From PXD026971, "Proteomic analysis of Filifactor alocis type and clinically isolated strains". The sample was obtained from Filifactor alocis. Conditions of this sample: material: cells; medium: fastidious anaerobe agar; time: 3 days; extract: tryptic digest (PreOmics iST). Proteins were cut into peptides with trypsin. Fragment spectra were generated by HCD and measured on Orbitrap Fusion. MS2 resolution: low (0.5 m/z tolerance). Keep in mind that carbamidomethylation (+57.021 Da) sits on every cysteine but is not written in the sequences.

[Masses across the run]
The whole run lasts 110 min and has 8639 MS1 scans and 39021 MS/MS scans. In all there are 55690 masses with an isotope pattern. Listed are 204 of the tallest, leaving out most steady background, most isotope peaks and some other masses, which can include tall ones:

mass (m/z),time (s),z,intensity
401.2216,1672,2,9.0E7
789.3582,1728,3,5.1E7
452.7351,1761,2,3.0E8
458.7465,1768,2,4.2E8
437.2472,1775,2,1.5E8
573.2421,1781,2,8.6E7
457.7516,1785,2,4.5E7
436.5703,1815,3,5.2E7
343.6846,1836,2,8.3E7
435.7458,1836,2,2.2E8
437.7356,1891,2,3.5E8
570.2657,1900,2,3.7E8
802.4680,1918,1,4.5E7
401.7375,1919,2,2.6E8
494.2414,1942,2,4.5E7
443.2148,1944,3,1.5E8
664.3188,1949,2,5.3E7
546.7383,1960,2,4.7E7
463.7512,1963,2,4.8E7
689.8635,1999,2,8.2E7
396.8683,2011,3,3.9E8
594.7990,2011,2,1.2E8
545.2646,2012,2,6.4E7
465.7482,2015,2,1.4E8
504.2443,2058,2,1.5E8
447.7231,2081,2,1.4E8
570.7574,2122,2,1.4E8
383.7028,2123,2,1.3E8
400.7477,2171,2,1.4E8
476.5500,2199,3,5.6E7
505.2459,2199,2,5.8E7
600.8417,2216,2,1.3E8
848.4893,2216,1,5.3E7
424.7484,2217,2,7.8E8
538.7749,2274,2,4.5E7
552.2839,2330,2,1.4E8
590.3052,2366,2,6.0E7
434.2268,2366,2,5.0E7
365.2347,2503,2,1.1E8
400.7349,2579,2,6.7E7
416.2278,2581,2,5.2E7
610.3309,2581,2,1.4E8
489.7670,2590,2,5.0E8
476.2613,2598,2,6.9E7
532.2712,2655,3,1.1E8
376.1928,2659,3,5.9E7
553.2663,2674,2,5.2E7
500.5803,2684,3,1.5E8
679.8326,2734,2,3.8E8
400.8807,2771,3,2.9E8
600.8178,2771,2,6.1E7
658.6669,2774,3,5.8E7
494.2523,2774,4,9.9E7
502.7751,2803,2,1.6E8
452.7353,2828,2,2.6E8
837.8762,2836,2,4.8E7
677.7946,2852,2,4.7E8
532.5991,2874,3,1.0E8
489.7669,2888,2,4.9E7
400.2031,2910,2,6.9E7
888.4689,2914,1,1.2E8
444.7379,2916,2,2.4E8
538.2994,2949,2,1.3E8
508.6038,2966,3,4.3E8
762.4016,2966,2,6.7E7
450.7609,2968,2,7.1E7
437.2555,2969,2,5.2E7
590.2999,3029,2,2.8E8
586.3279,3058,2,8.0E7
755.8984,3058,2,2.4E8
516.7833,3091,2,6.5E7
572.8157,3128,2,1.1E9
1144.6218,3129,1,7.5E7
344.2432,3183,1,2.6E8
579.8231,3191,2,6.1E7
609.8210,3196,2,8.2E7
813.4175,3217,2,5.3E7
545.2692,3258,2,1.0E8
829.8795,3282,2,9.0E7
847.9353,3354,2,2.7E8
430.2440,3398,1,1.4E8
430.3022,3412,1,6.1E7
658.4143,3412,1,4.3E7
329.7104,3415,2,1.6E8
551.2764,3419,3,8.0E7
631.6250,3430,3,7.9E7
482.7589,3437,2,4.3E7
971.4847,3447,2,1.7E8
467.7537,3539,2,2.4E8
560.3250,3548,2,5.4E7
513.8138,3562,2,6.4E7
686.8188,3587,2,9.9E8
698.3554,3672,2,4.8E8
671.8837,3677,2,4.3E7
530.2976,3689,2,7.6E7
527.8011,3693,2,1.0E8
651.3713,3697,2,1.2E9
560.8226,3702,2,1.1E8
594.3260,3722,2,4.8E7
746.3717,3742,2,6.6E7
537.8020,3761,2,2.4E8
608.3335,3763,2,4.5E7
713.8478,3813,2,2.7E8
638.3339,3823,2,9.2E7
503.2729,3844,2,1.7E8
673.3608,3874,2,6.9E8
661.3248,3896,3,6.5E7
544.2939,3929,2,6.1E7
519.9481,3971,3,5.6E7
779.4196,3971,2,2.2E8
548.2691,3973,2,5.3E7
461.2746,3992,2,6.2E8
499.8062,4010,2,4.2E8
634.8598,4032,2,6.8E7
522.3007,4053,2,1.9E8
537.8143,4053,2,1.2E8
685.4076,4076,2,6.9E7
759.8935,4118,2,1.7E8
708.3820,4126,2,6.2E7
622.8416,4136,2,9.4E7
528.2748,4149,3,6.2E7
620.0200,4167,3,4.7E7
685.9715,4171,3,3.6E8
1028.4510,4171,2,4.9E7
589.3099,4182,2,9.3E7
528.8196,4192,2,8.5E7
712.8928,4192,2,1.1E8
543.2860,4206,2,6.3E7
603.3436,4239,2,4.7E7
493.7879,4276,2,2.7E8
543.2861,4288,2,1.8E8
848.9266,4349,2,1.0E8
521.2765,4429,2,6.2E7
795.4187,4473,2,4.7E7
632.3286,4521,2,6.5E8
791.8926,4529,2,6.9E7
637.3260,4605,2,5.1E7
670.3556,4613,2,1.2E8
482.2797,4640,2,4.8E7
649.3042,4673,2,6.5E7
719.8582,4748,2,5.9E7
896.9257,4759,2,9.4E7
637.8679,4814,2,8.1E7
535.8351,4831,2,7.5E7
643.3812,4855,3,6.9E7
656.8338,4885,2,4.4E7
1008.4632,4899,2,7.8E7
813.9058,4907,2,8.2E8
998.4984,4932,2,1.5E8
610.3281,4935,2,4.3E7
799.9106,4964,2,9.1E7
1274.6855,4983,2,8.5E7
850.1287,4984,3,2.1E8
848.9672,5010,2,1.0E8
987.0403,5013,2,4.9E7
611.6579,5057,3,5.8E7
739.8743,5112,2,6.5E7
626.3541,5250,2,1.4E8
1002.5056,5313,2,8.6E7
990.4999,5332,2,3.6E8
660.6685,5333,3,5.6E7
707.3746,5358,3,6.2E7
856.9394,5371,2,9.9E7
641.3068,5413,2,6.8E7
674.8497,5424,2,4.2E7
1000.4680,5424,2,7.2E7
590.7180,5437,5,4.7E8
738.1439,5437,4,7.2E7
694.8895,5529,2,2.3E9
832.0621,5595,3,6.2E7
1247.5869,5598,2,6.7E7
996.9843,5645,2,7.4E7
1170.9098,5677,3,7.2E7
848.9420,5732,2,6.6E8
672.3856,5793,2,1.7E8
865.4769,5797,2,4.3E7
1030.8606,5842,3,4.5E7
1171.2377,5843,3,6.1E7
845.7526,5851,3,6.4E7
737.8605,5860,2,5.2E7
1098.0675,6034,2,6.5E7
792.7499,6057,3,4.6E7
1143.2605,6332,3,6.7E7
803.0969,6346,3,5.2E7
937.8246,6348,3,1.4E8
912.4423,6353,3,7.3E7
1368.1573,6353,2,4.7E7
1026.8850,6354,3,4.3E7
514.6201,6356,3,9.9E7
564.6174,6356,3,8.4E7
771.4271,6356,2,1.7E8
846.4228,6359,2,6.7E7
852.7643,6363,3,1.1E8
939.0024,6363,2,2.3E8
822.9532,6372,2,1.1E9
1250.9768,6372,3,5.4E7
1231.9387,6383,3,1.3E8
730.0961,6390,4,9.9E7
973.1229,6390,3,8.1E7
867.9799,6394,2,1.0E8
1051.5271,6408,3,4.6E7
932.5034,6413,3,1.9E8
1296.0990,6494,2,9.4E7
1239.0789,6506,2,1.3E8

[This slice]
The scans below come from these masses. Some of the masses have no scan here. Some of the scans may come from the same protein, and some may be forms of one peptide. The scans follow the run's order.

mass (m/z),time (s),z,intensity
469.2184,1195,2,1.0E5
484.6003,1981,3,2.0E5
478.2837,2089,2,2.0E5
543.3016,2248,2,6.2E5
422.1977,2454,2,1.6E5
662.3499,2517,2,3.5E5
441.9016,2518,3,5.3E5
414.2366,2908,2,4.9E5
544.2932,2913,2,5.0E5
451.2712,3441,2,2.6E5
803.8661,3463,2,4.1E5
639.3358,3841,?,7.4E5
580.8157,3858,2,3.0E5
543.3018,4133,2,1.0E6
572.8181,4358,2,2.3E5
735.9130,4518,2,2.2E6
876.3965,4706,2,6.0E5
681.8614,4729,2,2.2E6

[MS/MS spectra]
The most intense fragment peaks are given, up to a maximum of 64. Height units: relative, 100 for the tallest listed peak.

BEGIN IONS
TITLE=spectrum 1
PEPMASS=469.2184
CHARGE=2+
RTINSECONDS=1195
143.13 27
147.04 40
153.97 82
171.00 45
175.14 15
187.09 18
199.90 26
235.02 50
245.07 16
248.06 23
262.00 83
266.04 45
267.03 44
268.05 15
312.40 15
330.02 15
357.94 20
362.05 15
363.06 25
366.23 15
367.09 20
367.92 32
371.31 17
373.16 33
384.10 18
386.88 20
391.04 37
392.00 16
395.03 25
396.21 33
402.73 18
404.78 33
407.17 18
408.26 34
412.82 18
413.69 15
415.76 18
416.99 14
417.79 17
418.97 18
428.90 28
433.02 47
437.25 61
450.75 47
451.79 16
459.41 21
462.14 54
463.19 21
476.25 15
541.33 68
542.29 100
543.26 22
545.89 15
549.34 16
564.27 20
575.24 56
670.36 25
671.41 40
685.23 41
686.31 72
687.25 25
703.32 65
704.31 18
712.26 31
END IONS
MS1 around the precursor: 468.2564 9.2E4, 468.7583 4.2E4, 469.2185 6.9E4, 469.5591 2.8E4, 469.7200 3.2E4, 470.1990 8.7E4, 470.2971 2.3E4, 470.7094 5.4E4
Sequence: SM[Oxidation]QLAEDK
Posterior probability: 0.99
Source protein: Large ribosomal subunit protein uL23 (rplW, D6GQ70)
Peak annotations: y2 262.00 | y6 703.32 | y5 575.24 | y4 462.14 | b2 235.02 | y1 147.04 | y3 391.04 | b3 363.06 | y4 M+1 463.19 | y6 M+1 704.31 | y2-NH3 245.07 | b4 476.25

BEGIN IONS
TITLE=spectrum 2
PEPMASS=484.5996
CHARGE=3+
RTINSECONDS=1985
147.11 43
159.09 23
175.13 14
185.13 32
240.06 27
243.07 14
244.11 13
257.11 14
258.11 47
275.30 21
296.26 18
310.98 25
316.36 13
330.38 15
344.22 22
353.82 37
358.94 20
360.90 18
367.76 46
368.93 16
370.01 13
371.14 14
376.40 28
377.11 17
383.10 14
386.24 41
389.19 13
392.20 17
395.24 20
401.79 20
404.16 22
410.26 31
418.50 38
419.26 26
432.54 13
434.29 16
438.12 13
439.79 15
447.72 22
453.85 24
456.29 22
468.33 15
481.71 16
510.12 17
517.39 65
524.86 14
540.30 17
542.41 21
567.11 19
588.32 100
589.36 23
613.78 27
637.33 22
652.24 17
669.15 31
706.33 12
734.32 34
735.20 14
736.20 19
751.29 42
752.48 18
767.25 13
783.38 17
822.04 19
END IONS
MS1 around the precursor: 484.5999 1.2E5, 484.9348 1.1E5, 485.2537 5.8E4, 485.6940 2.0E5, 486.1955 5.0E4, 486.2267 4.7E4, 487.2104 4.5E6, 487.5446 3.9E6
Sequence: KEHLENIALEQK
Posterior probability: 0.99
Source protein: Phenylalanine--tRNA ligase alpha subunit (pheS, D6GSI9)
Peak annotations: y5 588.32 | y4 517.39 | b2 258.11 | y1 147.11 | b6 751.29 | y3-H2O 386.24 | b6++ 376.40 | b5 637.33 | y3 404.16 | y2 275.30 | b3 395.24 | b6 M+1 752.48 | b8++ 468.33 | b9++ 524.86 | y2-H2O 257.11

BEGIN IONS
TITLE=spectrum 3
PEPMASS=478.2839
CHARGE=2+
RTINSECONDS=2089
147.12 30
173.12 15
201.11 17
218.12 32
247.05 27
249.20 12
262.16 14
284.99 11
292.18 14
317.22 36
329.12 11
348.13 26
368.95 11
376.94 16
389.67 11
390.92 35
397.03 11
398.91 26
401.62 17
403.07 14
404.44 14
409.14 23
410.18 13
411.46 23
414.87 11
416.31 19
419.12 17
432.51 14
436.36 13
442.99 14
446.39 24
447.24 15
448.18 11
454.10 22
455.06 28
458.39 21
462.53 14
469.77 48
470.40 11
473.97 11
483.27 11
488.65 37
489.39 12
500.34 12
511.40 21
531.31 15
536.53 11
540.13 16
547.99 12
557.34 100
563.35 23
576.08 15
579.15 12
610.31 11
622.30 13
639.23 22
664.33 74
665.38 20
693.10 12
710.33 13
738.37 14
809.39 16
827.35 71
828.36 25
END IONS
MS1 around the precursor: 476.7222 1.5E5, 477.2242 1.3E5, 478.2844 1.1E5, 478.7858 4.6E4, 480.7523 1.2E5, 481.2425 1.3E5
Sequence: KYTFVVAK
Posterior probability: 0.99
Source protein: Large ribosomal subunit protein uL23 (rplW, D6GQ70)
Peak annotations: y6 664.33 | y7 827.35 | y3 317.22 | y2 218.12 | y1 147.12 | y7 M+1 828.36 | y5 563.35 | y6 M+1 665.38 | y4 416.31 | y2-NH3 201.11 | b7 809.39 | b6 738.37 | b2 292.18 | b5-NH3 622.30

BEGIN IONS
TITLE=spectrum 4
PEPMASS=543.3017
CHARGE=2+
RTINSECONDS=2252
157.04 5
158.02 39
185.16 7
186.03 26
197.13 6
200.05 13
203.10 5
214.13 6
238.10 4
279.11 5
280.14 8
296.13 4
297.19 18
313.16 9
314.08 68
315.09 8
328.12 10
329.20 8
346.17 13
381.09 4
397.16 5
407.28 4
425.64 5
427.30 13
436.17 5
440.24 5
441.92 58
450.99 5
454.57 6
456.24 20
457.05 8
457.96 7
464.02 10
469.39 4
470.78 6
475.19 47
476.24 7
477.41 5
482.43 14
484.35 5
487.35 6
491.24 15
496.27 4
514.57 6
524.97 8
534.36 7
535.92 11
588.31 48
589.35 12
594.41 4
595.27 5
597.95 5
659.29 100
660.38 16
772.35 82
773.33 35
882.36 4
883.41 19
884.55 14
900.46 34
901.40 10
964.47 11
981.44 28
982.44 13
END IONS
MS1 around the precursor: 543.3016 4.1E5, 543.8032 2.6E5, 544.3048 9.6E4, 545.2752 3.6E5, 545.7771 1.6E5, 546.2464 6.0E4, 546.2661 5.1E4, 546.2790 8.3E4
Sequence: NAQLAIEQAK
Posterior probability: 0.98
Source protein: Phenylalanine--tRNA ligase alpha subunit (pheS, D6GSI9)
Peak annotations: y6 659.29 | y7 772.35 | b3 314.08 | y5 588.31 | y4 475.19 | a2 158.02 | y7 M+1 773.33 | y8 900.46 | b2 186.03 | y8-NH3 883.41 | b3-NH3 297.19 | y6 M+1 660.38 | y2-H2O 200.05 | y3 346.17 | b4 427.30 | y5 M+1 589.35 | y3-H2O 328.12 | y8 M+1 901.40 | y4 M+1 476.24 | parent-H2O++ 534.36 | b3-H2O 296.13 | y8-H2O 882.36 | b6-NH3 594.41

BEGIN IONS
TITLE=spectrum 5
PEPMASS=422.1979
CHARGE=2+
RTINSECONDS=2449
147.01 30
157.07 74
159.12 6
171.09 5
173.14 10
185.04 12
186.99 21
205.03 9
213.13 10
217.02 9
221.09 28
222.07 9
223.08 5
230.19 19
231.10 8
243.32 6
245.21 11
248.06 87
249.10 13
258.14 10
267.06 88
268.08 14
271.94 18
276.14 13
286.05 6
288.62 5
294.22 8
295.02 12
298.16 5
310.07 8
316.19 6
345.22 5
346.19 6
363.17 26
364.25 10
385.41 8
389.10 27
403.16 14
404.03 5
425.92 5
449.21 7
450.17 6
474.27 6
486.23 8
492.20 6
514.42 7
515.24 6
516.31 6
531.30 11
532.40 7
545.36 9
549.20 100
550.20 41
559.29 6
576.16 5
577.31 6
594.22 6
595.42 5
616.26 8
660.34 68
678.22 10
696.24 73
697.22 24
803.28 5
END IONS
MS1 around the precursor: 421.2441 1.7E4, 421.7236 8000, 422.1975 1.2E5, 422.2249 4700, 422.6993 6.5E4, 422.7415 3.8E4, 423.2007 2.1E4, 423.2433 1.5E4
Sequence: FFGEDTK
Posterior probability: 0.99
Source protein: Phenylalanine--tRNA ligase alpha subunit (pheS, D6GSI9)
Peak annotations: y5 549.20 | a2 267.06 | y2 248.06 | y6 696.24 | y5 M+1 550.20 | y1 147.01 | y3 363.17 | b2 295.02 | y6-H2O 678.22 | y4 492.20 | y3-NH3 346.19

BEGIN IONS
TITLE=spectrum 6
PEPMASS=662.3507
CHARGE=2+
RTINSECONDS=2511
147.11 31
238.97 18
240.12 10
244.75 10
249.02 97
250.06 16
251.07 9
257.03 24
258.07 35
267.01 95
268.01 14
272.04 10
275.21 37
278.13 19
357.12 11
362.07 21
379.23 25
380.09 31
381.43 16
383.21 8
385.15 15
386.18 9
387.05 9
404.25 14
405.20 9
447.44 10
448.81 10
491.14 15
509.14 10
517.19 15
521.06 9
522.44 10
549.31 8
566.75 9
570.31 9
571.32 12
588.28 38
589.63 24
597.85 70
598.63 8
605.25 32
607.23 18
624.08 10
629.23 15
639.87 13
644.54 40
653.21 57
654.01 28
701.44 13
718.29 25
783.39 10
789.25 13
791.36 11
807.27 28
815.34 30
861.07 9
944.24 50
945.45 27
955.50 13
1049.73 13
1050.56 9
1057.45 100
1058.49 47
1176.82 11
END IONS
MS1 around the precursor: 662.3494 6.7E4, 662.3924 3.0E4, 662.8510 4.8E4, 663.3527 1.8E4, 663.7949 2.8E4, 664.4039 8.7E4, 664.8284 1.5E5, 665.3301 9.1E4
Relative to scan 2, this peptide measures about 128.09 Da lighter. The peaks in common include scan 2's y1, y2, y4 and y5. Moved by the same mass: scan 2's b3 to 267.01 (b2 here), b5 to 509.14 (b4 here).
Sequence: EHLENIALEQK
Posterior probability: 0.99
Source protein: Phenylalanine--tRNA ligase alpha subunit (pheS, D6GSI9)
Peak annotations: y9 1057.45 | b2-H2O 249.02 | b2 267.01 | y10++ 597.85 | parent-H2O++ 653.21 | y8 944.24 | y9 M+1 1058.49 | y5 588.28 | y2 275.21 | y2-NH3 258.07 | b5-H2O 605.25 | y1 147.11 | b3 380.09 | y7 815.34 | b7 807.27 | b6-H2O 718.29 | y2-H2O 257.03 | b3-H2O 362.07 | a2 238.97 | y4 517.19 | b4-H2O 491.14 | y3 or b7++ 404.25 | b7-H2O 789.25 | y6 701.44 | b4 509.14 | y3-NH3 387.05

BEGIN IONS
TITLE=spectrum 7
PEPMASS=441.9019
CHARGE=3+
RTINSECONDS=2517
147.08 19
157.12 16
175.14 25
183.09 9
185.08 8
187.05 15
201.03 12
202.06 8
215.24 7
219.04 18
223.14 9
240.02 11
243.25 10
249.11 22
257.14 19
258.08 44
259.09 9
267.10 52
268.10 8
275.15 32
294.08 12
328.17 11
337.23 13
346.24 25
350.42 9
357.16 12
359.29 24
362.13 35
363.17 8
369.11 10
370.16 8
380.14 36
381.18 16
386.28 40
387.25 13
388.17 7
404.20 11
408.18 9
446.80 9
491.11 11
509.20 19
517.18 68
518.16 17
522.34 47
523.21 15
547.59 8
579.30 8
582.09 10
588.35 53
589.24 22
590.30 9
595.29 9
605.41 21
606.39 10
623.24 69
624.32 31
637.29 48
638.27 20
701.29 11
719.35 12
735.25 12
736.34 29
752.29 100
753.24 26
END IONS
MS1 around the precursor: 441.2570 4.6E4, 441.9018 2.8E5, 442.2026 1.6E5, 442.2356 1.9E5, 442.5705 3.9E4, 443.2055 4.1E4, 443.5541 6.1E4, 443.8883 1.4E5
Same neutral mass as scan 6, at another charge and at about the same time. Recurring here: that scan's b2, b3, b4, y1, y2, y4, y5 and y6.
Sequence: EHLENIALEQK
Posterior probability: 0.99
Source protein: Phenylalanine--tRNA ligase alpha subunit (pheS, D6GSI9)
Peak annotations: b5 623.24 | y4 517.18 | y5 588.35 | b2 267.10 | y2-NH3 258.08 | b3 380.14 | b3-H2O 362.13 | y2 275.15 | b5 M+1 624.32 | b6 736.34 | b2-H2O 249.11 | b4 509.20 | y1 147.08 | y2-H2O 257.14 | y4 M+1 518.16 | y3 404.20 | y6 701.29 | b6++ 369.11 | y7++ 408.18 | b3-H2O M+1 363.17

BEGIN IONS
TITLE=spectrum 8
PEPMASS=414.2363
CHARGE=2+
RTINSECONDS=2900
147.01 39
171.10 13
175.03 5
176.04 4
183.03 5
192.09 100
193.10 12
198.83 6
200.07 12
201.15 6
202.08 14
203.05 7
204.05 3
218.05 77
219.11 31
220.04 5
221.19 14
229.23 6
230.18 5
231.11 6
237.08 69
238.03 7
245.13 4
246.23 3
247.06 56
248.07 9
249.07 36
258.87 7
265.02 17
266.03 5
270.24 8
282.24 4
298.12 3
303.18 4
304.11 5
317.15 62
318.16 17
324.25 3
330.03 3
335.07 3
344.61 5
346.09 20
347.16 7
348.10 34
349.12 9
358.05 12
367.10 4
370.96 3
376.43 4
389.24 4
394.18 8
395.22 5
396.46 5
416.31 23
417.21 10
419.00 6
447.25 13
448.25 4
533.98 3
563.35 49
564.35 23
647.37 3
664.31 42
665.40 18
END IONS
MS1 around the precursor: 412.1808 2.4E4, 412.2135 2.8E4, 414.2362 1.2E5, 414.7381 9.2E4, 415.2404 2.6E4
Relative to scan 3, the neutral mass is about 128.10 Da lighter. The peaks in common include scan 3's y1, y2, y3, y4, y5 and y6.
Sequence: YTFVVAK
Posterior probability: 0.99
Source protein: Large ribosomal subunit protein uL23 (rplW, D6GQ70)
Peak annotations: y2 218.05 | a2 237.08 | y3 317.15 | b2-H2O 247.06 | y5 563.35 | y6 664.31 | y1 147.01 | y4 416.31 | y5 M+1 564.35 | y6 M+1 665.40 | b2 265.02 | y2-H2O 200.07 | b3-H2O 394.18 | y6-NH3 647.37

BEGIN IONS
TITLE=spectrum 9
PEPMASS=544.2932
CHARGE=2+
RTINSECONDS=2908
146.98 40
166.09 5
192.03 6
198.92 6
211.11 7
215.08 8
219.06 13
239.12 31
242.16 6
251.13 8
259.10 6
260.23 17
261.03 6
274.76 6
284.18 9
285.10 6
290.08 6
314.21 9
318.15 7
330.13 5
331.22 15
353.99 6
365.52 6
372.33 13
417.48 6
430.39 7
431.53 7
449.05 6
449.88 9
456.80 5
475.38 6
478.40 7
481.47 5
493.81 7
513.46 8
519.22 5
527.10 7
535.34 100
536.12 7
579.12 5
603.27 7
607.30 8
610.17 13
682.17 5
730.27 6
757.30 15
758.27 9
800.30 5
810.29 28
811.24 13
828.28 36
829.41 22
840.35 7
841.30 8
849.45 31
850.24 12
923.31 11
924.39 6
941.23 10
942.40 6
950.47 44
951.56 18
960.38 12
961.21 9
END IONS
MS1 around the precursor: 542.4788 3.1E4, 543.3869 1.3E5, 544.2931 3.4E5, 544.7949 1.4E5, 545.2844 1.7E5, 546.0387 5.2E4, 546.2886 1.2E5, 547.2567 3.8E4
Sequence: HTLEEFAIK
Posterior probability: 0.99
Source protein: Phenylalanine--tRNA ligase alpha subunit (pheS, D6GSI9)
Peak annotations: parent-H2O++ 535.34 | y8 950.47 | y1 146.98 | b7 828.28 | b2 239.12 | y7 849.45 | b7-H2O 810.29 | b7 M+1 829.41 | y8 M+1 951.56 | y2 260.23 | b6 757.30 | y3 331.22 | b5 610.17 | b7-H2O M+1 811.24 | b8-H2O 923.31 | b8 941.23 | b6 M+1 758.27 | y3-NH3 314.21 | y5 607.30 | a2 211.11 | y4 478.40 | b8 M+1 942.40 | b8-H2O M+1 924.39 | y2-H2O 242.16

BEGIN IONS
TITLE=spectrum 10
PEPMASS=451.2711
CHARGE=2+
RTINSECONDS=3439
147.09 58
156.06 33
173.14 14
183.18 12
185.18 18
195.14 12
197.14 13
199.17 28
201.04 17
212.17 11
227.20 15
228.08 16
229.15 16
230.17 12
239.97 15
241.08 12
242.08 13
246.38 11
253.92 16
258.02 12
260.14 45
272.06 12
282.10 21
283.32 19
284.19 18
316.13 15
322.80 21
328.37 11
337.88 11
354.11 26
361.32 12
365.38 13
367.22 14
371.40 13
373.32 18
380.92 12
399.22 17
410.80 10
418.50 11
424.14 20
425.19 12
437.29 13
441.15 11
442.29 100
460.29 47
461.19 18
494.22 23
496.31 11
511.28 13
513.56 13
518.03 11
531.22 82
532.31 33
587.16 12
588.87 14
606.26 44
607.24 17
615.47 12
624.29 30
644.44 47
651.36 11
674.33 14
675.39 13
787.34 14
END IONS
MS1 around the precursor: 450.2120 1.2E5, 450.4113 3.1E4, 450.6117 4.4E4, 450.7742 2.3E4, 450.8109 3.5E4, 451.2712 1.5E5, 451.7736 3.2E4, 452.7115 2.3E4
Sequence: QELASLLK
Posterior probability: 0.95
Source protein: Phenylalanine--tRNA ligase alpha subunit (pheS, D6GSI9)
Peak annotations: parent-H2O++ 442.29 | y5 531.22 | y1 147.09 | y6 644.44 | y4 460.29 | y2 260.14 | y5 M+1 532.31 | b6-H2O 624.29 | b3-NH3 354.11 | y6++ 322.80 | y4 M+1 461.19 | y3 373.32 | b5-H2O 511.28 | b2 258.02

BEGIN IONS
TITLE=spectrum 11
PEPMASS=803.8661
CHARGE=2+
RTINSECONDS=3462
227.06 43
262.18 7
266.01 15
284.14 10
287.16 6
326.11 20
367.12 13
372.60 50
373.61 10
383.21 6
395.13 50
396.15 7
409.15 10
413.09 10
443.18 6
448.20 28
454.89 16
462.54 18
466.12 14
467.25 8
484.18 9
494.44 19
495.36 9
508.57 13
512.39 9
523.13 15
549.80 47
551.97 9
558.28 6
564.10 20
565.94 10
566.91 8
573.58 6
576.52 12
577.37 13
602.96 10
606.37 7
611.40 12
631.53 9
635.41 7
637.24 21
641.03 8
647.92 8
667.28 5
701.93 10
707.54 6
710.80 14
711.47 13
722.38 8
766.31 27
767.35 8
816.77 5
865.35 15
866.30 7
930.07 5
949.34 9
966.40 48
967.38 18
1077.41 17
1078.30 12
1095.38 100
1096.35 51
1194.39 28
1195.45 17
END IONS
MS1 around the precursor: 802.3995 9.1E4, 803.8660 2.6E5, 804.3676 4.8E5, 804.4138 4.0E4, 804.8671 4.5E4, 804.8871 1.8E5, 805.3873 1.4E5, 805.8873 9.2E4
Sequence: EGPEVETVENNFDK
Posterior probability: 0.99
Source protein: Phenylalanine--tRNA ligase alpha subunit (pheS, D6GSI9)
Peak annotations: y9 1095.38 | y9 M+1 1096.35 | b4-H2O 395.13 | y8 966.40 | y10 1194.39 | y6 766.31 | y5 637.24 | y8 M+1 967.38 | y10 M+1 1195.45 | y9-H2O 1077.41 | y4 523.13 | y7 865.35 | b3-H2O 266.01 | y12++ 710.80 | y9-H2O M+1 1078.30 | y3 409.15 | b4 413.09 | b3 284.14 | a5 484.18 | y8-NH3 949.34 | y6 M+1 767.35 | y2 262.18 | b4-H2O M+1 396.15 | y7 M+1 866.30

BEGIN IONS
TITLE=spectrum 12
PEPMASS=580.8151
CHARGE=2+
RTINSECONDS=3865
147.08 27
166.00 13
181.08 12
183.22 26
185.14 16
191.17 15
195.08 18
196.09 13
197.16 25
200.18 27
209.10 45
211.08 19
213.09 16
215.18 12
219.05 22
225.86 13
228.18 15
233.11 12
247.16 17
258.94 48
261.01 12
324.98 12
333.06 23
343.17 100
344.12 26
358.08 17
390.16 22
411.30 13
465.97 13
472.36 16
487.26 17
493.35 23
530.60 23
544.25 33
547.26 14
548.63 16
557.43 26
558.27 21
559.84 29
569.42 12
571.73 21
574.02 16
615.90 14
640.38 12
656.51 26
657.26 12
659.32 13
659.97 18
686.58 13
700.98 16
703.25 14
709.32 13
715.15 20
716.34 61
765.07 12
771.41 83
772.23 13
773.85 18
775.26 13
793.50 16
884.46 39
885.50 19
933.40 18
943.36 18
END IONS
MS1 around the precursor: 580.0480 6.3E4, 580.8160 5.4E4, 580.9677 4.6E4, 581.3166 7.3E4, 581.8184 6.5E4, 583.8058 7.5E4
Sequence: EM[Oxidation]IDVTIPVK
Posterior probability: 0.75
Source protein: Phenylalanine--tRNA ligase alpha subunit (pheS, D6GSI9), if the peptide is right
Peak annotations: y3 343.17 | y7 771.41 | b2-H2O 258.94 | y8 884.46 | y1 147.08 | y6 656.51 | y5 557.43 | b3 390.16 | parent-H2O++ 571.73 | y8 M+1 885.50 | y2-H2O 228.18 | y7 M+1 772.23

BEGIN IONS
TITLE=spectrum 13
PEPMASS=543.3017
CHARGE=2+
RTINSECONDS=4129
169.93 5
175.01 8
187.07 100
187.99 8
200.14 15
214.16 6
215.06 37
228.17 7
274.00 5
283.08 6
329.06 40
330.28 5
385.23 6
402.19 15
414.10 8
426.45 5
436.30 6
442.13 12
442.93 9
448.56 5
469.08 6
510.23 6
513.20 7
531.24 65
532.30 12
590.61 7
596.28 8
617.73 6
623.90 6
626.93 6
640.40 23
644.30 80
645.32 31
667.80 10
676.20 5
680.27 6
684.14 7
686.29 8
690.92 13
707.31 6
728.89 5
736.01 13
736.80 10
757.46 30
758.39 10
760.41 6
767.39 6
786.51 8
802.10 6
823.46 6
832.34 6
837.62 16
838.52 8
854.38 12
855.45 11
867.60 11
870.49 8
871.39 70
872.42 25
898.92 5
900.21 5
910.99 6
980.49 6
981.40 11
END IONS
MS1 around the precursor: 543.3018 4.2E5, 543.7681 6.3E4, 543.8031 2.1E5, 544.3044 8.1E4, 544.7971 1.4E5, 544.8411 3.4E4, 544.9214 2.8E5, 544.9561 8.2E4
Sequence: DVNLLEQVR
Posterior probability: 0.99
Source protein: Phenylalanine--tRNA ligase alpha subunit (pheS, D6GSI9)
Peak annotations: a2 187.07 | y5 644.30 | y7 871.39 | y4 531.24 | b3 329.06 | b2 215.06 | y5 M+1 645.32 | y6 757.46 | y7 M+1 872.42 | y3 402.19 | b4 442.13 | y4 M+1 532.30 | y7-NH3 854.38 | y6 M+1 758.39 | y1 175.01 | y4-H2O 513.20 | y7++ 436.30 | y3-NH3 385.23 | y2 274.00

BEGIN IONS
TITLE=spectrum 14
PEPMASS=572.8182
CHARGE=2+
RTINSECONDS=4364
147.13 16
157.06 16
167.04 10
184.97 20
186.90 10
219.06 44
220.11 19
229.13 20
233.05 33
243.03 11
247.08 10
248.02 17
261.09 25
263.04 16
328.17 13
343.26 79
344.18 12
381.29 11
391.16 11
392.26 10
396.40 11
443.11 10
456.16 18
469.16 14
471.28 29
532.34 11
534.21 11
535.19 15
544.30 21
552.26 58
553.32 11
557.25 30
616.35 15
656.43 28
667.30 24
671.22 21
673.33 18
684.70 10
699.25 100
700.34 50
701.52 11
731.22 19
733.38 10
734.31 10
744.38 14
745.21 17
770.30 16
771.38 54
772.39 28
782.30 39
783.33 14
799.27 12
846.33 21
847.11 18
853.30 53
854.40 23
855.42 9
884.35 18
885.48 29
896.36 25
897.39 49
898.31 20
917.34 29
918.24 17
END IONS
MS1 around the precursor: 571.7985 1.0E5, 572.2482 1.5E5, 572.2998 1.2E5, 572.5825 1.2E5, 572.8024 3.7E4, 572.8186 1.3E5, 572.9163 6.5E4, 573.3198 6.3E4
Sequence: EMIDVTIPVK
Posterior probability: 0.98
Source protein: Phenylalanine--tRNA ligase alpha subunit (pheS, D6GSI9)
Peak annotations: y3 343.26 | y7 771.38 | a2 233.05 | y5 557.25 | b4-H2O 471.28 | y6 656.43 | y7 M+1 772.39 | b2 261.09 | b6-H2O 671.22 | y2-NH3 229.13 | y1 147.13 | b2-H2O 243.03

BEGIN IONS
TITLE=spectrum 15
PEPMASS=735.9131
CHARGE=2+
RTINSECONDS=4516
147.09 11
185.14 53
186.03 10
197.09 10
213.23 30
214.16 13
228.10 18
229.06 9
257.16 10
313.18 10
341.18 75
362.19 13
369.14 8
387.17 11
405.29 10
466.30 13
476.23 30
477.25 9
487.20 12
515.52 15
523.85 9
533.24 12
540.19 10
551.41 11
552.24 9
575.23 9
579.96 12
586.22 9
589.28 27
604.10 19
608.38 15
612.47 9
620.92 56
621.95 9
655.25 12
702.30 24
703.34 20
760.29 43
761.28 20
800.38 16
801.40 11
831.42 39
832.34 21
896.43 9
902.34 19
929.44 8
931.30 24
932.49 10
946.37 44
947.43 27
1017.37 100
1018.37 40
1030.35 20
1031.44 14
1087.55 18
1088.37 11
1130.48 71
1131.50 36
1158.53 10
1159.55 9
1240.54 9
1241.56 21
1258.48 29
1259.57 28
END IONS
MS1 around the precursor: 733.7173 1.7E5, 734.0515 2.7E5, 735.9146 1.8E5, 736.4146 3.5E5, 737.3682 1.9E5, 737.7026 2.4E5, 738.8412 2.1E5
Sequence: unassigned

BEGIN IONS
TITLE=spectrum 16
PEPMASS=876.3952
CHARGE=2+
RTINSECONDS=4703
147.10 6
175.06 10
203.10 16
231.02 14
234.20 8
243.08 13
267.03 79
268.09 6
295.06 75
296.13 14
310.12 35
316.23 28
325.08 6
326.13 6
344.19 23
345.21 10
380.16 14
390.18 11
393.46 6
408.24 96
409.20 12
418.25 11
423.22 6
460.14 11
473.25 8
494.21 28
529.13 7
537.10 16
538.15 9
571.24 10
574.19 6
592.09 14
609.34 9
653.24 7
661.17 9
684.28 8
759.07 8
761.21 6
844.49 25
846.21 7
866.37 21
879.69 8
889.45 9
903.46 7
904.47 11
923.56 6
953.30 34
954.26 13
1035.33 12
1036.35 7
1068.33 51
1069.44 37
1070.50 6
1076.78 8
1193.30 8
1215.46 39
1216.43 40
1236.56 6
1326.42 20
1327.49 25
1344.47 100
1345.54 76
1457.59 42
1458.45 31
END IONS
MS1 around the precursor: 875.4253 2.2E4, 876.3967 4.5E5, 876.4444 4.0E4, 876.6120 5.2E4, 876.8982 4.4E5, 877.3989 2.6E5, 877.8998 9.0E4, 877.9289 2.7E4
Sequence: LMYENDM[Oxidation]RFLEQF
Posterior probability: 0.35
Source protein: Phenylalanine--tRNA ligase alpha subunit (pheS, D6GSI9), if the peptide is right
Peak annotations: y10 1344.47 | b3 408.24 | y10 M+1 1345.54 | b9 1216.43 | y9 1215.46 | y7++ 494.21 | y10-NH3 1327.49 | y10-H2O 1326.42 | b4 537.10 | a3 380.16 | b3 M+1 409.20 | b3-H2O 390.18 | y3 423.22

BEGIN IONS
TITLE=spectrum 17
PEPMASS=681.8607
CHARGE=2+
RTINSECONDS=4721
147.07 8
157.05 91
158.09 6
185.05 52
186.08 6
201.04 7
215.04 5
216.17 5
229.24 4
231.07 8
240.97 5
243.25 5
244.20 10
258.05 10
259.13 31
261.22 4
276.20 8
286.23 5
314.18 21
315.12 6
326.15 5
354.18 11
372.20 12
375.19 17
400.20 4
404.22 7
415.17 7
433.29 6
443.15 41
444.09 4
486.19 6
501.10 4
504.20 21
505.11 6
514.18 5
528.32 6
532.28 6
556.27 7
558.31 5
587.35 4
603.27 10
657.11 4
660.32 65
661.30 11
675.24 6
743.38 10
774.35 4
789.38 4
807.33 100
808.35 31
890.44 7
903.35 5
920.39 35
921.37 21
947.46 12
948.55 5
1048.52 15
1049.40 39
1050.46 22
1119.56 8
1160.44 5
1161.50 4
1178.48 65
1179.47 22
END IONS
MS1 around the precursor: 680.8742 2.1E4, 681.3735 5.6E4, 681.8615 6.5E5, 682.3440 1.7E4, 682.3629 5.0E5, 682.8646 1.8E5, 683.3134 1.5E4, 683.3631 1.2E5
Sequence: AIEEIFGVEVEK
Posterior probability: 0.99
Source protein: Large ribosomal subunit protein uL23 (rplW, D6GQ70)
Peak annotations: y7 807.33 | a2 157.05 | y6 660.32 | y10 1178.48 | b2 185.05 | b4 443.15 | y9 1049.40 | y8 920.39 | y7 M+1 808.35 | y9 M+1 1050.46 | y10 M+1 1179.47 | b3 314.18 | y4 504.20 | y8 M+1 921.37 | y3 375.19 | y6 M+1 661.30 | y5 603.27 | y2-H2O 258.05 | y1 147.07 | y2 276.20 | b5 556.27 | y7++ 404.22 | a4 415.17 | a5 528.32 | y4-H2O 486.19 | y4 M+1 505.11 | a3 286.23 | y8-NH3 903.35 | y10-H2O 1160.44 | b4 M+1 444.09 | y7-H2O 789.38

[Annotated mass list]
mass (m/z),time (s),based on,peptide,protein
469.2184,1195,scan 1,SM[Oxidation]QLAEDK,rplW
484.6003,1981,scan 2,KEHLENIALEQK,pheS
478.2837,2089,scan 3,KYTFVVAK,rplW
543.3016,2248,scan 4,NAQLAIEQAK,pheS
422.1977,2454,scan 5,FFGEDTK,pheS
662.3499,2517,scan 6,EHLENIALEQK,pheS
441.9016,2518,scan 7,EHLENIALEQK,pheS
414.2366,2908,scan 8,YTFVVAK,rplW
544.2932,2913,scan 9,HTLEEFAIK,pheS
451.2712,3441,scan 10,QELASLLK,pheS
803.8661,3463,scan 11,EGPEVETVENNFDK,pheS
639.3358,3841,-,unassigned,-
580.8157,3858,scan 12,EM[Oxidation]IDVTIPVK (uncertain),"pheS, if the peptide is right"
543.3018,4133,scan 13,DVNLLEQVR,pheS
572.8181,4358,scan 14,EMIDVTIPVK,pheS
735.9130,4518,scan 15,unassigned,-
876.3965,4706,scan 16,LMYENDM[Oxidation]RFLEQF (only a guess),"pheS, if the peptide is right"
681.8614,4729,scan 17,AIEEIFGVEVEK,rplW

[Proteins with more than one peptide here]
- Scans 1, 3, 8 and 17: 4 peptides of Large ribosomal subunit protein uL23 (rplW, D6GQ70). These scans cover residues 16-31 and 41-52 of its 94 residues.
- Scans 2, 4, 5, 6, 7, 9, 10, 11, 13 and 14: 9 peptides of Phenylalanine--tRNA ligase alpha subunit (pheS, D6GSI9). These scans cover residues 11-29, 37-44, 76-87, 91-100, 130-143 and 227-242 of its 339 residues. Scans 12 and 16 may belong here too.